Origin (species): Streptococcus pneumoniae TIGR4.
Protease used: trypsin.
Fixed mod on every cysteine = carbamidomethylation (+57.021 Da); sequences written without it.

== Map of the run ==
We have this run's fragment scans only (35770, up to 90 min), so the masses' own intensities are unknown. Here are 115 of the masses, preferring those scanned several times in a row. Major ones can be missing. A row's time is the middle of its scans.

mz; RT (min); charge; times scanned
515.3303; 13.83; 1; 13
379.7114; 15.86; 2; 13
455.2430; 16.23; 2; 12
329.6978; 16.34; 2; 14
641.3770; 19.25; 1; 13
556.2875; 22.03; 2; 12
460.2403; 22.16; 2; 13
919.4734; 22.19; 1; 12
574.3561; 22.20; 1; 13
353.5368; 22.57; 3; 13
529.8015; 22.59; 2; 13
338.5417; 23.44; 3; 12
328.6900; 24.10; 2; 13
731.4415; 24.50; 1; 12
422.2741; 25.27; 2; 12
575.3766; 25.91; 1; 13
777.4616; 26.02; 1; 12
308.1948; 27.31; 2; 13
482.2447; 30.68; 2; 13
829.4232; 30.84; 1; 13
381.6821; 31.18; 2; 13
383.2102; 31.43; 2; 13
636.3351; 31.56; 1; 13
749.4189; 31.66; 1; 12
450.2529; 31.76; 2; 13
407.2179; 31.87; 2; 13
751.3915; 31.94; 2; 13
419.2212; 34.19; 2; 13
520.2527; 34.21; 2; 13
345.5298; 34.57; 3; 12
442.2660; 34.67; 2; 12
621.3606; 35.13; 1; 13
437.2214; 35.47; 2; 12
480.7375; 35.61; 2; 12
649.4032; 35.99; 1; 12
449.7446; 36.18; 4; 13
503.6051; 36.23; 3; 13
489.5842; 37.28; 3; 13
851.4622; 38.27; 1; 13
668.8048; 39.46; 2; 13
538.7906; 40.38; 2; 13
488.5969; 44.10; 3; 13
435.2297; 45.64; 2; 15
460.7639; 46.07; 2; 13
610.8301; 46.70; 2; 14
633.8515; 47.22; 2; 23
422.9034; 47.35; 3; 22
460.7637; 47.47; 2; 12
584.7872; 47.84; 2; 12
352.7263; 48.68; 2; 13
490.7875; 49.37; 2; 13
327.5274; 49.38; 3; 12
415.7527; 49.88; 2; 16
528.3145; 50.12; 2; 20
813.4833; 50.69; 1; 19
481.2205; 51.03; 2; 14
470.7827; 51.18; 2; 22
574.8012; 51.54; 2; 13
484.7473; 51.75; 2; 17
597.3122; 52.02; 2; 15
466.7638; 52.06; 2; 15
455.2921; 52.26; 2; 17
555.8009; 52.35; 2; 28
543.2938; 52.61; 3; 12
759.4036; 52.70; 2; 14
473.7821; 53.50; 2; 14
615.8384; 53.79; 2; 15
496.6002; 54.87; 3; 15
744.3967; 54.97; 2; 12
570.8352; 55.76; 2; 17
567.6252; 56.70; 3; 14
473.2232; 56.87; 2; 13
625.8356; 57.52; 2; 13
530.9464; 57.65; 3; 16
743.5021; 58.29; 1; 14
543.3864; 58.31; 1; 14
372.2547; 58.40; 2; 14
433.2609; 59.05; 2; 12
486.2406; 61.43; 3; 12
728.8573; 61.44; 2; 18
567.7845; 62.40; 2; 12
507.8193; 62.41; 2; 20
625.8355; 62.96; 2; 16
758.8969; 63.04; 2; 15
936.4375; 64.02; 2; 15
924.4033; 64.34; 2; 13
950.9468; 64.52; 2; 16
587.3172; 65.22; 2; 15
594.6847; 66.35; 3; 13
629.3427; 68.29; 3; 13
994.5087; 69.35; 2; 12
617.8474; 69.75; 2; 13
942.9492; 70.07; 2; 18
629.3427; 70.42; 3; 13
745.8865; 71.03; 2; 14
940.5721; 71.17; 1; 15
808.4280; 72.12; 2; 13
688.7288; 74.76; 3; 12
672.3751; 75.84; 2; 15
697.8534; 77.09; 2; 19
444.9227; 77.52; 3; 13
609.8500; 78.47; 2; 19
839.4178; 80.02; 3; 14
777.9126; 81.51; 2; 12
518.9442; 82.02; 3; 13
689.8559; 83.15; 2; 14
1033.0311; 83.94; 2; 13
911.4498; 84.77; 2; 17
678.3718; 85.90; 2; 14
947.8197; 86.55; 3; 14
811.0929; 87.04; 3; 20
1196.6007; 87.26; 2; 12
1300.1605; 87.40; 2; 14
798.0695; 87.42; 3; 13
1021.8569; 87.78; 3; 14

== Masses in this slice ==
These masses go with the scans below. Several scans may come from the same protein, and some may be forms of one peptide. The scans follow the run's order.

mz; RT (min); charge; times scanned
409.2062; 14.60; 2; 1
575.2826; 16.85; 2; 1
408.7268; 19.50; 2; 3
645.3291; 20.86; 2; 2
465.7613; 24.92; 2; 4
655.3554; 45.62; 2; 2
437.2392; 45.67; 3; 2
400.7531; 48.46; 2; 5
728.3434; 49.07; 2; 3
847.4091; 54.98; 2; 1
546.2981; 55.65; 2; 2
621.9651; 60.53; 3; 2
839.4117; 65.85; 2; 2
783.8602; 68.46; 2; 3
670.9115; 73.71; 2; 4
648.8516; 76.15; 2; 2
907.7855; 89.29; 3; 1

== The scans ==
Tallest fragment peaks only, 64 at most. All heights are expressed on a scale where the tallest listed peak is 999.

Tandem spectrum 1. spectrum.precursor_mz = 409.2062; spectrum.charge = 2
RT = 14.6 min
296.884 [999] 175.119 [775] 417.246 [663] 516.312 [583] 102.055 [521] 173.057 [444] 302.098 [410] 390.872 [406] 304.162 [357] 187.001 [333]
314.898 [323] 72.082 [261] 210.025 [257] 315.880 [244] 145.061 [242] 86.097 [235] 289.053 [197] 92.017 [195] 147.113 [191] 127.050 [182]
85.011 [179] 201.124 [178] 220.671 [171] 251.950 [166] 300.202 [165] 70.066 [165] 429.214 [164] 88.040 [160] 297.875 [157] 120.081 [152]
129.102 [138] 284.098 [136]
Interpretation: DGEVIER [0.99]
Marked peaks: 175.119: y1 | 304.162: y2 | 417.246: y3 | 516.312: y4 | 173.057: b2 | 302.098: b3 | 88.040: a1 | 145.061: a2 | 72.082: imm V | 86.097: imm L/I | 102.055: imm E

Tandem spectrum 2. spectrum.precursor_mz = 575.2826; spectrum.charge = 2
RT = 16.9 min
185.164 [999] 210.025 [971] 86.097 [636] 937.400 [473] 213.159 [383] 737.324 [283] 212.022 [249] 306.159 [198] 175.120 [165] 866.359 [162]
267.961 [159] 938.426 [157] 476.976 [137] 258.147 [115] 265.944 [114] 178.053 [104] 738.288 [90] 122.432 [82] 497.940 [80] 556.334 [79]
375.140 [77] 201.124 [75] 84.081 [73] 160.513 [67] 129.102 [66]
Interpretation: VIAESTNEMR [0.99]
Marked peaks: 175.120: y1 | 306.159: y2 | 737.324: y6 | 866.359: y7 | 937.400: y8 | 213.159: b2 | 185.164: a2 | 86.097: imm L/I

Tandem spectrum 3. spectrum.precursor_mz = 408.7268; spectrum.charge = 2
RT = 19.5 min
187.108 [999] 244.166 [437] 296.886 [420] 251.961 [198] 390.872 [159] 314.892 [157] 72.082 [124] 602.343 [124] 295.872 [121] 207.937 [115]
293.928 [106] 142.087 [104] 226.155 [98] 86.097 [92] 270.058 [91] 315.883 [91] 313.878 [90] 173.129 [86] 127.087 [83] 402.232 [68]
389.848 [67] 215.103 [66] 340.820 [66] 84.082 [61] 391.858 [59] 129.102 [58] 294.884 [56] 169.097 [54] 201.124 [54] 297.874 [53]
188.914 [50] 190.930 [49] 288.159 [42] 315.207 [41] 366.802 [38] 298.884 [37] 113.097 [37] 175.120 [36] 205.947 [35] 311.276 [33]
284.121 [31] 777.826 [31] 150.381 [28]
Interpretation: DVSISAPK [0.99]
Marked peaks: 244.166: y2 | 315.207: y3 | 402.232: y4 | 602.343: y6 | 215.103: b2 | 129.102: y1-H2O | 226.155: y2-H2O | 284.121: b3-H2O | 187.108: a2 | 169.097: AP internal | 173.129: SI-CO internal | 201.124: SI internal | 72.082: imm V | 84.082: imm K-NH3 | 86.097: imm L/I

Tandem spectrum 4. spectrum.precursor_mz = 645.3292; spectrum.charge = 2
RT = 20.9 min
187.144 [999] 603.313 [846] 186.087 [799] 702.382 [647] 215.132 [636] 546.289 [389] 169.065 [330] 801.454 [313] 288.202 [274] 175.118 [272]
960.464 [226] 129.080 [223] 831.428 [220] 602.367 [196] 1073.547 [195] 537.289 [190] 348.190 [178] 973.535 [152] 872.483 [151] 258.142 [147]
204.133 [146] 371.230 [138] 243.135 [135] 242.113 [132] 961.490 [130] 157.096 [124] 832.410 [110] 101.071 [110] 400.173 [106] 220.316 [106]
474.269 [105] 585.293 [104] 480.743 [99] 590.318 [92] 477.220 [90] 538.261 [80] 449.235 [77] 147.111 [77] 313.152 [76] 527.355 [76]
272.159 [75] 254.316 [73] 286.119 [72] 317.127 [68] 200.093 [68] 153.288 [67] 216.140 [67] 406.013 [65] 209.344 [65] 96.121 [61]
Interpretation: GQMTAVVGPTGSGK [0.99]
Marked peaks: 147.111: y1 | 204.133: y2 | 348.190: y4 | 449.235: y5 | 546.289: y6 | 603.313: y7 | 702.382: y8 | 801.454: y9 | 872.483: y10 | 973.535: y11 | 186.087: b2 | 317.127: b3 | 585.293: y7-H2O | 272.159: TAV internal | 313.152: GPTG internal | 371.230: TAVV internal | 101.071: imm Q

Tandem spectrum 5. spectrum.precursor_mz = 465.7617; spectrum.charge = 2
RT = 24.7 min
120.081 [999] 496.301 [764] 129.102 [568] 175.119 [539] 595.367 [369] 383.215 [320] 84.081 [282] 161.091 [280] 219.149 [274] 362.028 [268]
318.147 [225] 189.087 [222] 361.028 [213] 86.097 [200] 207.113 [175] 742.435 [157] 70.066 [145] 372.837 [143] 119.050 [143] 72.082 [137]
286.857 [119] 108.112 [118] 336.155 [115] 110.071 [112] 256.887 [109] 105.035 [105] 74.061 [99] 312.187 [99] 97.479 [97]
Interpretation: TSFVIAHR [0.99]
Marked peaks: 175.119: y1 | 383.215: y3 | 496.301: y4 | 595.367: y5 | 742.435: y6 | 189.087: b2 | 336.155: b3 | 318.147: b3-H2O | 74.061: a1 | 161.091: a2 | 72.082: imm V | 86.097: imm L/I | 110.071: imm H | 120.081: imm F

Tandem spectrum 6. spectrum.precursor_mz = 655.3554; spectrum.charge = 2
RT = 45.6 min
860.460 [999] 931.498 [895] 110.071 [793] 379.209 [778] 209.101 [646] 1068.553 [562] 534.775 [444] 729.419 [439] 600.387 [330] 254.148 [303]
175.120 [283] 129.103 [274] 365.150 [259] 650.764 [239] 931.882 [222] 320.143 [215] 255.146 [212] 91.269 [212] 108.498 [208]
Interpretation: IQHAMEVVVAGR [0.99]
Marked peaks: 175.120: y1 | 600.387: y6 | 729.419: y7 | 860.460: y8 | 931.498: y9 | 1068.553: y10 | 534.775: y10^2+ | 379.209: b3 | 209.101: HA internal | 110.071: imm H

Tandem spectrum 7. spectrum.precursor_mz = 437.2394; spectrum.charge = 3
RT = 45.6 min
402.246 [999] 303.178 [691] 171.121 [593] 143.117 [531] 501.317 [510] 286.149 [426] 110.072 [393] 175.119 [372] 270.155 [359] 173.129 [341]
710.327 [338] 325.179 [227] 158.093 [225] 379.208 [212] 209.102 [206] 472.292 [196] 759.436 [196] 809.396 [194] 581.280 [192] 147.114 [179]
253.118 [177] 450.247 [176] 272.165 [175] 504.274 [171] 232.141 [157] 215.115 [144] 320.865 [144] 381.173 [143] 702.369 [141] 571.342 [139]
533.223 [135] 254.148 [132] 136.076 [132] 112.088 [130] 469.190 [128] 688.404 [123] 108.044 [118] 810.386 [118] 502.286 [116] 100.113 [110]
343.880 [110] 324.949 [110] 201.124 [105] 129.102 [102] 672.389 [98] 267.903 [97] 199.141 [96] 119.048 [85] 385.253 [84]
Interpretation: IQHAMEVVVAGR [0.99]
Marked peaks: 175.119: y1 | 232.141: y2 | 303.178: y3 | 402.246: y4 | 501.317: y5 | 379.208: b3 | 450.247: b4 | 581.280: b5 | 710.327: b6 | 809.396: b7 | 504.274: b9^2+ | 158.093: y1-NH3 | 215.115: y2-NH3 | 286.149: y3-NH3 | 209.102: HA internal | 469.190: HAME internal | 110.072: imm H | 112.088: imm R-NH3

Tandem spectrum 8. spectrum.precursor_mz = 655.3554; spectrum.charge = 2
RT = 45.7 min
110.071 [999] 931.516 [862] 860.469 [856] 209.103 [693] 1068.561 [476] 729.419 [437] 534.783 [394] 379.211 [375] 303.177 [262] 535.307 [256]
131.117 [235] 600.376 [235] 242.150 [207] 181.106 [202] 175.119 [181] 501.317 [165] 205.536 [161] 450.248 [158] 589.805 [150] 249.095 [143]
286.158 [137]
The same precursor as scan 6 and at about the same time. The peaks in common include that scan's b3, y1, y6, y7, y8, y9, y10 and y10^2+.
Interpretation: IQHAMEVVVAGR [0.99]
Marked peaks: 175.119: y1 | 303.177: y3 | 501.317: y5 | 600.376: y6 | 729.419: y7 | 860.469: y8 | 931.516: y9 | 1068.561: y10 | 534.783: y10^2+ | 242.150: b2 | 379.211: b3 | 450.248: b4 | 589.805: y11-H2O^2+ | 181.106: HA-CO internal | 209.103: HA internal | 110.071: imm H

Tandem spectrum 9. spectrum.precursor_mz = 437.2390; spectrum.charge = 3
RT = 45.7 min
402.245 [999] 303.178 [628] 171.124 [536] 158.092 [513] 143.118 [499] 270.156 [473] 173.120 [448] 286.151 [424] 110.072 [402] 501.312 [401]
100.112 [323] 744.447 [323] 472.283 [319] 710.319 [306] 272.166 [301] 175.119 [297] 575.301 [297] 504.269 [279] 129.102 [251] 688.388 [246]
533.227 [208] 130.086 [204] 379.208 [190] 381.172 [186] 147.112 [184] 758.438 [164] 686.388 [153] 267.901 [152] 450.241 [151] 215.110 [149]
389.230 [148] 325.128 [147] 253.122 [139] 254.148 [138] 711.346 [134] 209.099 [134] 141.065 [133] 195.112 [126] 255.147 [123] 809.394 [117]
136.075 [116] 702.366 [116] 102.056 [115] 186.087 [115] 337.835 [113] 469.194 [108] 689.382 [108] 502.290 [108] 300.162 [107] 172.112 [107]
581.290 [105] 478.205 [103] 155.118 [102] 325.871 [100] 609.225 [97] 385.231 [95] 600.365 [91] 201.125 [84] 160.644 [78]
Same neutral mass as scan 8, at another charge and at about the same time. The peaks in common include that scan's b3, b4, y1, y3 and y5.
Interpretation: IQHAMEVVVAGR [0.99]
Marked peaks: 175.119: y1 | 303.178: y3 | 402.245: y4 | 501.312: y5 | 379.208: b3 | 450.241: b4 | 581.290: b5 | 710.319: b6 | 809.394: b7 | 504.269: b9^2+ | 158.092: y1-NH3 | 215.110: y2-NH3 | 286.151: y3-NH3 | 110.072: imm H

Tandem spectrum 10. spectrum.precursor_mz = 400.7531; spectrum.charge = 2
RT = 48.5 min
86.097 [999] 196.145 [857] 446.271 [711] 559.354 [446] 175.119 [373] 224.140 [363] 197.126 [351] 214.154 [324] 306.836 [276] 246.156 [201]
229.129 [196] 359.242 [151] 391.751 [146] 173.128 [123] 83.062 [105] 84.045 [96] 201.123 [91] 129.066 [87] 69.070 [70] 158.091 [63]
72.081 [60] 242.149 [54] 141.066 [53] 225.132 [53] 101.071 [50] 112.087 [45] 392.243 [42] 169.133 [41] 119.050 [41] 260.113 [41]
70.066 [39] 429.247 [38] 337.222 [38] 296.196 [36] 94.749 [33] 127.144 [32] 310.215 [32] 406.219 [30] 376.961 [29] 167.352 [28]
Interpretation: QLISIAR [0.50] or QLLSIAR [0.50]
Mass alone cannot separate the I and L versions.
Marked peaks under the best match: 175.119: y1 | 246.156: y2 | 359.242: y3 | 446.271: y4 | 559.354: y5 | 242.149: b2 | 158.091: y1-NH3 | 229.129: y2-NH3 | 429.247: y4-NH3 | 224.140: b2-H2O | 337.222: b3-H2O | 101.071: a1 | 214.154: a2 | 391.751: prec-H2O^2+ | 392.243: prec-NH3^2+ | 173.128: IS-CO internal | 201.123: IS internal | 84.045: imm Q-NH3 | 86.097: imm L/I | 112.087: imm R-NH3

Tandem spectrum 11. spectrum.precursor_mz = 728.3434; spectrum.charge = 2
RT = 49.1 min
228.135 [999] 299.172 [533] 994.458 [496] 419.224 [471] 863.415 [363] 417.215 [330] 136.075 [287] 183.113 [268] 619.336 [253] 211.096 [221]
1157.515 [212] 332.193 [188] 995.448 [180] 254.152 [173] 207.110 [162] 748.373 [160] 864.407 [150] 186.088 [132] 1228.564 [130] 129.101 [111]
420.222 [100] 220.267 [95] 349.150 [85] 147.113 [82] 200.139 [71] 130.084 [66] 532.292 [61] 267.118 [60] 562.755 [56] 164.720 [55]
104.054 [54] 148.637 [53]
Interpretation: LNAYMDESISGQK [0.99]
Marked peaks: 147.113: y1 | 332.193: y3 | 419.224: y4 | 619.336: y6 | 863.415: y8 | 994.458: y9 | 1157.515: y10 | 1228.564: y11 | 228.135: b2 | 299.172: b3 | 129.101: y1-H2O | 130.084: y1-NH3 | 200.139: a2 | 186.088: NA internal | 349.150: NAY internal | 104.054: imm M | 136.075: imm Y

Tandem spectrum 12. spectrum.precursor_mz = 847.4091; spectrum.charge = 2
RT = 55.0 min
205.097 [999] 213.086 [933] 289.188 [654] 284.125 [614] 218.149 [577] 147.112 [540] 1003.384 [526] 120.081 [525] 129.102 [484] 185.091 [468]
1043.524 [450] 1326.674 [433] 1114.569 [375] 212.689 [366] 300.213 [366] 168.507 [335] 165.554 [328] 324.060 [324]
Interpretation: FGVPDASQEM(ox)VEVAAK [0.90]
Marked peaks: 147.112: y1 | 218.149: y2 | 289.188: y3 | 205.097: b2 | 129.102: y1-H2O | 1114.569: y11-CH4SO | 284.125: PDA internal | 120.081: imm F

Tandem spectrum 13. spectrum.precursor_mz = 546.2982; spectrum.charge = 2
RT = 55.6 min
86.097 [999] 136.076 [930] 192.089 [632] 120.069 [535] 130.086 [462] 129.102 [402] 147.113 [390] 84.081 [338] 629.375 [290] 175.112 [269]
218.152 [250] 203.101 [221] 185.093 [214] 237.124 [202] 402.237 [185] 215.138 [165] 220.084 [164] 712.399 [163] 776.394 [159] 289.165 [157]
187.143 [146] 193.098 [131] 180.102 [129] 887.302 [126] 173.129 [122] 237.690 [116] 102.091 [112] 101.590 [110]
Interpretation: TTIM(ox)NLINR [0.98]
Marked peaks: 289.165: y2 | 629.375: y5 | 776.394: y6 | 203.101: b2 | 185.093: b2-H2O | 86.097: imm L/I

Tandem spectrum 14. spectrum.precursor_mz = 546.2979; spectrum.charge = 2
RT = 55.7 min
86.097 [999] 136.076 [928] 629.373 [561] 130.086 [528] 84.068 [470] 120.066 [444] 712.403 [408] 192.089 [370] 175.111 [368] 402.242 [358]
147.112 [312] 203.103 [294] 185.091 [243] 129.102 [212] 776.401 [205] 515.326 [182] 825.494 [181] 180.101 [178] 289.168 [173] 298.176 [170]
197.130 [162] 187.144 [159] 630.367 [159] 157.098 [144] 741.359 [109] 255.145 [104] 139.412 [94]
Same precursor as scan 13 and at about the same time. The peaks in common include that scan's b2, y5 and y6.
Interpretation: TTIM(ox)NLINR [0.99]
Marked peaks: 402.242: y3 | 515.326: y4 | 629.373: y5 | 776.401: y6 | 203.103: b2 | 712.403: y6-CH4SO | 825.494: y7-CH4SO | 185.091: b2-H2O | 298.176: b3-H2O | 86.097: imm L/I

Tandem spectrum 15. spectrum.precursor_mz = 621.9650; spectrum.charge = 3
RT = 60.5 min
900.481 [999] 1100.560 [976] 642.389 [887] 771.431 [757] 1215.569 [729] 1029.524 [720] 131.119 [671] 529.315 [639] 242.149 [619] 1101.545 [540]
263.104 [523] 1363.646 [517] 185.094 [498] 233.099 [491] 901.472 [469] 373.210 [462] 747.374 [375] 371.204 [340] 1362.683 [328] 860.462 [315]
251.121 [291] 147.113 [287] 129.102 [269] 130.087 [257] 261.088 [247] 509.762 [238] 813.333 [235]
Interpretation: IQEMFDAEEEIRPEK [0.99]
Marked peaks: 147.113: y1 | 373.210: y3 | 529.315: y4 | 642.389: y5 | 771.431: y6 | 900.481: y7 | 1029.524: y8 | 1100.560: y9 | 1215.569: y10 | 242.149: b2 | 129.102: y1-H2O | 130.087: y1-NH3 | 263.104: FD internal

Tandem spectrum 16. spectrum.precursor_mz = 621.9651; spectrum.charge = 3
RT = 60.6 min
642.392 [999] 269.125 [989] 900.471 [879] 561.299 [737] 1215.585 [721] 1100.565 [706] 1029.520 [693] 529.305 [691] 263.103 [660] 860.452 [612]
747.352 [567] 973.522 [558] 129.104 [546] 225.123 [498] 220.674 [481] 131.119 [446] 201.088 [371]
The same precursor as scan 15 and at about the same time. The peaks in common include scan 15's y4, y5, y7, y8, y9 and y10.
Interpretation: IQEMFDAEEEIRPEK [0.99]
Marked peaks: 529.305: y4 | 642.392: y5 | 900.471: y7 | 1029.520: y8 | 1100.565: y9 | 1215.585: y10 | 747.352: y12^2+ | 129.104: y1-H2O | 225.123: b2-NH3 | 201.088: AE internal | 263.103: FD internal

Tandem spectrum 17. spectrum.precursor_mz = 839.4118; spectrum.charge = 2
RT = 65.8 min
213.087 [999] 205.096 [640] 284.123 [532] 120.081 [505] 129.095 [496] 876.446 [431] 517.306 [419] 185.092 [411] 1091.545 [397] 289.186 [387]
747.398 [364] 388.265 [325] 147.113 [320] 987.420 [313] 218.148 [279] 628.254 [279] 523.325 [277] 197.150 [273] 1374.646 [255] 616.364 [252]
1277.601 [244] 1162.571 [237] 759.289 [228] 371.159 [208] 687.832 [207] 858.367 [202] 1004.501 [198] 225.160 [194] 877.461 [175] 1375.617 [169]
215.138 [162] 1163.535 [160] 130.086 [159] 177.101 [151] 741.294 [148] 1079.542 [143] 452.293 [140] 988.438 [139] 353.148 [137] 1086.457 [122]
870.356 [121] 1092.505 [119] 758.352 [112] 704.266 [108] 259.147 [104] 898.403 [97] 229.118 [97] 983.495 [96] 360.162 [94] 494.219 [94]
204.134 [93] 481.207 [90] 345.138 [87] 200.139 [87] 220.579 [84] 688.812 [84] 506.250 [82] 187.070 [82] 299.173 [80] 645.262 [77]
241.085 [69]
Relative to scan 12, this peptide measures about 15.99 Da lighter. The peaks in common include that scan's b2, y1, y2 and y3.
Interpretation: FGVPDASQEMVEVAAK [0.99]
Marked peaks: 147.113: y1 | 218.148: y2 | 289.186: y3 | 517.306: y5 | 616.364: y6 | 747.398: y7 | 876.446: y8 | 1004.501: y9 | 1091.545: y10 | 1162.571: y11 | 1277.601: y12 | 1374.646: y13 | 687.832: y13^2+ | 205.096: b2 | 130.086: y1-NH3 | 200.139: y2-H2O | 177.101: a2 | 284.123: PDA internal | 345.138: SQE internal | 628.254: PDASQE internal | 120.081: imm F

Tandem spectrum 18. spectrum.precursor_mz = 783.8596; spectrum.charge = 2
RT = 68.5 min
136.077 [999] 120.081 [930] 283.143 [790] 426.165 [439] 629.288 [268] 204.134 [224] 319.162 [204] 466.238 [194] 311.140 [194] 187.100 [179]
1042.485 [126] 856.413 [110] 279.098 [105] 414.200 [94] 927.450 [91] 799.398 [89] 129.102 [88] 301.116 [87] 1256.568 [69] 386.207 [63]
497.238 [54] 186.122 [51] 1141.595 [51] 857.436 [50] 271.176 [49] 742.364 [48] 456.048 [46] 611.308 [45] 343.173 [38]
Interpretation: FYDVDAGGIYFDGK [0.99]
Marked peaks: 204.134: y2 | 319.162: y3 | 466.238: y4 | 629.288: y5 | 742.364: y6 | 799.398: y7 | 856.413: y8 | 927.450: y9 | 1042.485: y10 | 1256.568: y12 | 311.140: b2 | 426.165: b3 | 129.102: y1-H2O | 186.122: y2-H2O | 283.143: a2 | 279.098: YD internal | 301.116: DAGG internal | 120.081: imm F | 136.077: imm Y

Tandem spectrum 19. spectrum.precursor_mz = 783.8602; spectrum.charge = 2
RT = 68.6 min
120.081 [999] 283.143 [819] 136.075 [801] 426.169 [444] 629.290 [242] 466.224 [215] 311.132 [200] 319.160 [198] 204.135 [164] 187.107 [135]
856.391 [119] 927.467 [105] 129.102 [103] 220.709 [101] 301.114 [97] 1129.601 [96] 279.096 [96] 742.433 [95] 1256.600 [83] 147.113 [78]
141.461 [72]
Same precursor as scan 18 and at about the same time. Shared peaks include scan 18's b3, y2, y3, y5 and y9.
Interpretation: FYDVDAGGIYFDGK [0.99]
Marked peaks: 147.113: y1 | 204.135: y2 | 319.160: y3 | 466.224: y4 | 629.290: y5 | 927.467: y9 | 1256.600: y12 | 426.169: b3 | 129.102: y1-H2O | 187.107: y2-NH3 | 283.143: a2 | 279.096: YD internal | 301.114: DAGG internal | 120.081: imm F | 136.075: imm Y

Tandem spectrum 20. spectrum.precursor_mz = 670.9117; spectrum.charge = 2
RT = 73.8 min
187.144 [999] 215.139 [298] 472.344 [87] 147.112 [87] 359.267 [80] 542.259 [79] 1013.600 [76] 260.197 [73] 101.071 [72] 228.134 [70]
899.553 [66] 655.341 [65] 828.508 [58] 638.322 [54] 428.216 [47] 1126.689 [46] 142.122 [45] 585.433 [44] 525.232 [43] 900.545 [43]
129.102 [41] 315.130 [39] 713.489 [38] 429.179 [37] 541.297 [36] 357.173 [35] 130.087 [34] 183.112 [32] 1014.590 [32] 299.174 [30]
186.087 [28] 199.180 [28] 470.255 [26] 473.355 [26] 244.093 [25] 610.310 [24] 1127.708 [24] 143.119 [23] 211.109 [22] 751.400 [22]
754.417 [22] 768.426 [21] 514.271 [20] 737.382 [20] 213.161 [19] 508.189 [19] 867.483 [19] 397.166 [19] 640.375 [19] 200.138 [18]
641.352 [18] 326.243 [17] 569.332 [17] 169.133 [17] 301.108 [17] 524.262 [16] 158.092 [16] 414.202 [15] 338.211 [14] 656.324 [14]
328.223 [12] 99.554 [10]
Interpretation: TILNADQIIVLK [0.99]
Marked peaks: 147.112: y1 | 260.197: y2 | 359.267: y3 | 472.344: y4 | 585.433: y5 | 713.489: y6 | 828.508: y7 | 899.553: y8 | 1013.600: y9 | 1126.689: y10 | 215.139: b2 | 328.223: b3 | 129.102: y1-H2O | 130.087: y1-NH3 | 610.310: b6-H2O | 187.144: a2 | 158.092: NA-CO internal | 186.087: NA internal | 200.138: LN-CO internal | 213.161: IV internal | 228.134: LN internal | 244.093: DQ internal | 299.174: LNA internal | 315.130: ADQ internal | 326.243: IIV internal | 428.216: ADQI internal | 101.071: imm Q

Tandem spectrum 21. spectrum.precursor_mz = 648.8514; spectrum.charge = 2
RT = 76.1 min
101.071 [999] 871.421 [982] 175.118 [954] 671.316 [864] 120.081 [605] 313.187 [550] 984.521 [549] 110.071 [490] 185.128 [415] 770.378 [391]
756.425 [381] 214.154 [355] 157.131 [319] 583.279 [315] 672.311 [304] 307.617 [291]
Interpretation: LAQLTVSFFDR [0.99]
Marked peaks: 175.118: y1 | 671.316: y5 | 770.378: y6 | 871.421: y7 | 984.521: y8 | 185.128: b2 | 313.187: b3 | 157.131: a2 | 101.071: imm Q | 120.081: imm F

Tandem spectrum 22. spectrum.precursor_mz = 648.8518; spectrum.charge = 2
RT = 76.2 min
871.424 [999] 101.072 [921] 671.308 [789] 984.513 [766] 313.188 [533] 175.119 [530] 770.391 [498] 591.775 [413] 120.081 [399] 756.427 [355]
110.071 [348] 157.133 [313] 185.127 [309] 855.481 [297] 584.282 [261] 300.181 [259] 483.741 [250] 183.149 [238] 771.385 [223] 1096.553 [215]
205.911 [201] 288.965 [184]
Same precursor as scan 21 and at about the same time. The peaks in common include scan 21's b2, b3, y1, y5, y6, y7 and y8.
Interpretation: LAQLTVSFFDR [0.99]
Marked peaks: 175.119: y1 | 584.282: y4 | 671.308: y5 | 770.391: y6 | 871.424: y7 | 984.513: y8 | 185.127: b2 | 313.188: b3 | 157.133: a2 | 101.072: imm Q | 120.081: imm F

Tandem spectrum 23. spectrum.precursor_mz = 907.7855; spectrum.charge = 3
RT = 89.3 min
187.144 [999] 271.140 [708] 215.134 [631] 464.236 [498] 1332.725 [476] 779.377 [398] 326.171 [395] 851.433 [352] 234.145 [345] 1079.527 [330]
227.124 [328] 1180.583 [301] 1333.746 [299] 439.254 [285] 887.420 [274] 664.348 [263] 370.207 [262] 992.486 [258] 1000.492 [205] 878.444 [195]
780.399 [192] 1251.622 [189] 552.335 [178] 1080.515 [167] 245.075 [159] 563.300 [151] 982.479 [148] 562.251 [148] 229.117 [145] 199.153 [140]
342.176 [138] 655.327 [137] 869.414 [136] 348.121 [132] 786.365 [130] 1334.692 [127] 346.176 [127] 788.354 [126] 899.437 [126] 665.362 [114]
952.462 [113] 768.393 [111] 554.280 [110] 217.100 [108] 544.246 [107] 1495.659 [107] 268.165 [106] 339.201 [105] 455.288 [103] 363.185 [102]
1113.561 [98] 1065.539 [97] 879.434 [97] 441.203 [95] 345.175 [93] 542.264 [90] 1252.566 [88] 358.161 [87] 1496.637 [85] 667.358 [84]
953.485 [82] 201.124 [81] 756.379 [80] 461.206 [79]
Interpretation: TLMTDPEVLILDEATSNVDTVTESK [0.99]
Marked peaks: 234.145: y2 | 363.185: y3 | 464.236: y4 | 563.300: y5 | 664.348: y6 | 779.377: y7 | 878.444: y8 | 992.486: y9 | 1079.527: y10 | 1180.583: y11 | 1251.622: y12 | 1495.659: y14 | 346.176: b3 | 562.251: b5 | 788.354: b7 | 887.420: b8 | 1000.492: b9 | 345.175: y3-H2O | 544.246: b5-H2O | 869.414: b8-H2O | 982.479: b9-H2O | 187.144: a2 | 201.124: TV internal | 229.117: EV internal | 245.075: DE internal | 326.171: PEV internal | 348.121: MTD internal | 358.161: LDE internal | 439.254: PEVL internal | 455.288: EVLI internal | 461.206: LMTD internal | 552.335: PEVLI internal
Likely also present: NGVVLPAVITPFDTIMK [z=2] - 271.140: b3 | 370.207: b4 | 851.433: y7 | 1332.725: y12

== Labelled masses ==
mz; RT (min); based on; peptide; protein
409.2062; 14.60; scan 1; DGEVIER; ABC transporter, ATP-binding/permease protein (A0A0H2US37)
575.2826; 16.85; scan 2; VIAESTNEMR; ABC transporter, ATP-binding/permease protein (A0A0H2US37)
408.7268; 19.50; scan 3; DVSISAPK; ABC transporter, ATP-binding/permease protein (A0A0H2US37)
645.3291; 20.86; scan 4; GQMTAVVGPTGSGK; ABC transporter, ATP-binding/permease protein (A0A0H2US37)
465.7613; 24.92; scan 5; TSFVIAHR; ABC transporter, ATP-binding/permease protein (A0A0H2US37)
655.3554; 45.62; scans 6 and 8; IQHAMEVVVAGR; ABC transporter, ATP-binding/permease protein (A0A0H2US37)
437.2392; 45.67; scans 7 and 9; IQHAMEVVVAGR; ABC transporter, ATP-binding/permease protein (A0A0H2US37)
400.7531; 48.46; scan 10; QLISIAR (I or L uncertain); ABC transporter, ATP-binding/permease protein (A0A0H2US37)
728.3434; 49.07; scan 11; LNAYMDESISGQK; ABC transporter, ATP-binding/permease protein (A0A0H2US37)
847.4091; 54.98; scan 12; FGVPDASQEM(ox)VEVAAK; ABC transporter, ATP-binding/permease protein (A0A0H2US37)
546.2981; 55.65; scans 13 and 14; TTIM(ox)NLINR; ABC transporter, ATP-binding/permease protein (A0A0H2US37)
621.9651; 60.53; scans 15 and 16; IQEMFDAEEEIRPEK; ABC transporter, ATP-binding/permease protein (A0A0H2US37)
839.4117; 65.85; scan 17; FGVPDASQEMVEVAAK; ABC transporter, ATP-binding/permease protein (A0A0H2US37)
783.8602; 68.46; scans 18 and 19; FYDVDAGGIYFDGK; ABC transporter, ATP-binding/permease protein (A0A0H2US37)
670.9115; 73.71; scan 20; TILNADQIIVLK; ABC transporter, ATP-binding/permease protein (A0A0H2US37)
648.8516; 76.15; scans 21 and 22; LAQLTVSFFDR; ABC transporter, ATP-binding/permease protein (A0A0H2US37)
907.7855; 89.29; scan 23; TLMTDPEVLILDEATSNVDTVTESK; ABC transporter, ATP-binding/permease protein (A0A0H2US37)

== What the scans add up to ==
- Scans 1, 2, 3, 4, 5, 6, 7, 8, 9, 10, 11, 12, 13, 14, 15, 16, 17, 18, 19, 20, 21, 22 and 23: 15 peptides of ABC transporter, ATP-binding/permease protein (SP_2073, A0A0H2US37). These scans cover residues 93-102, 109-119, 204-216, 324-338, 367-411, 445-460, 492-543 and 546-564 of its 588 residues.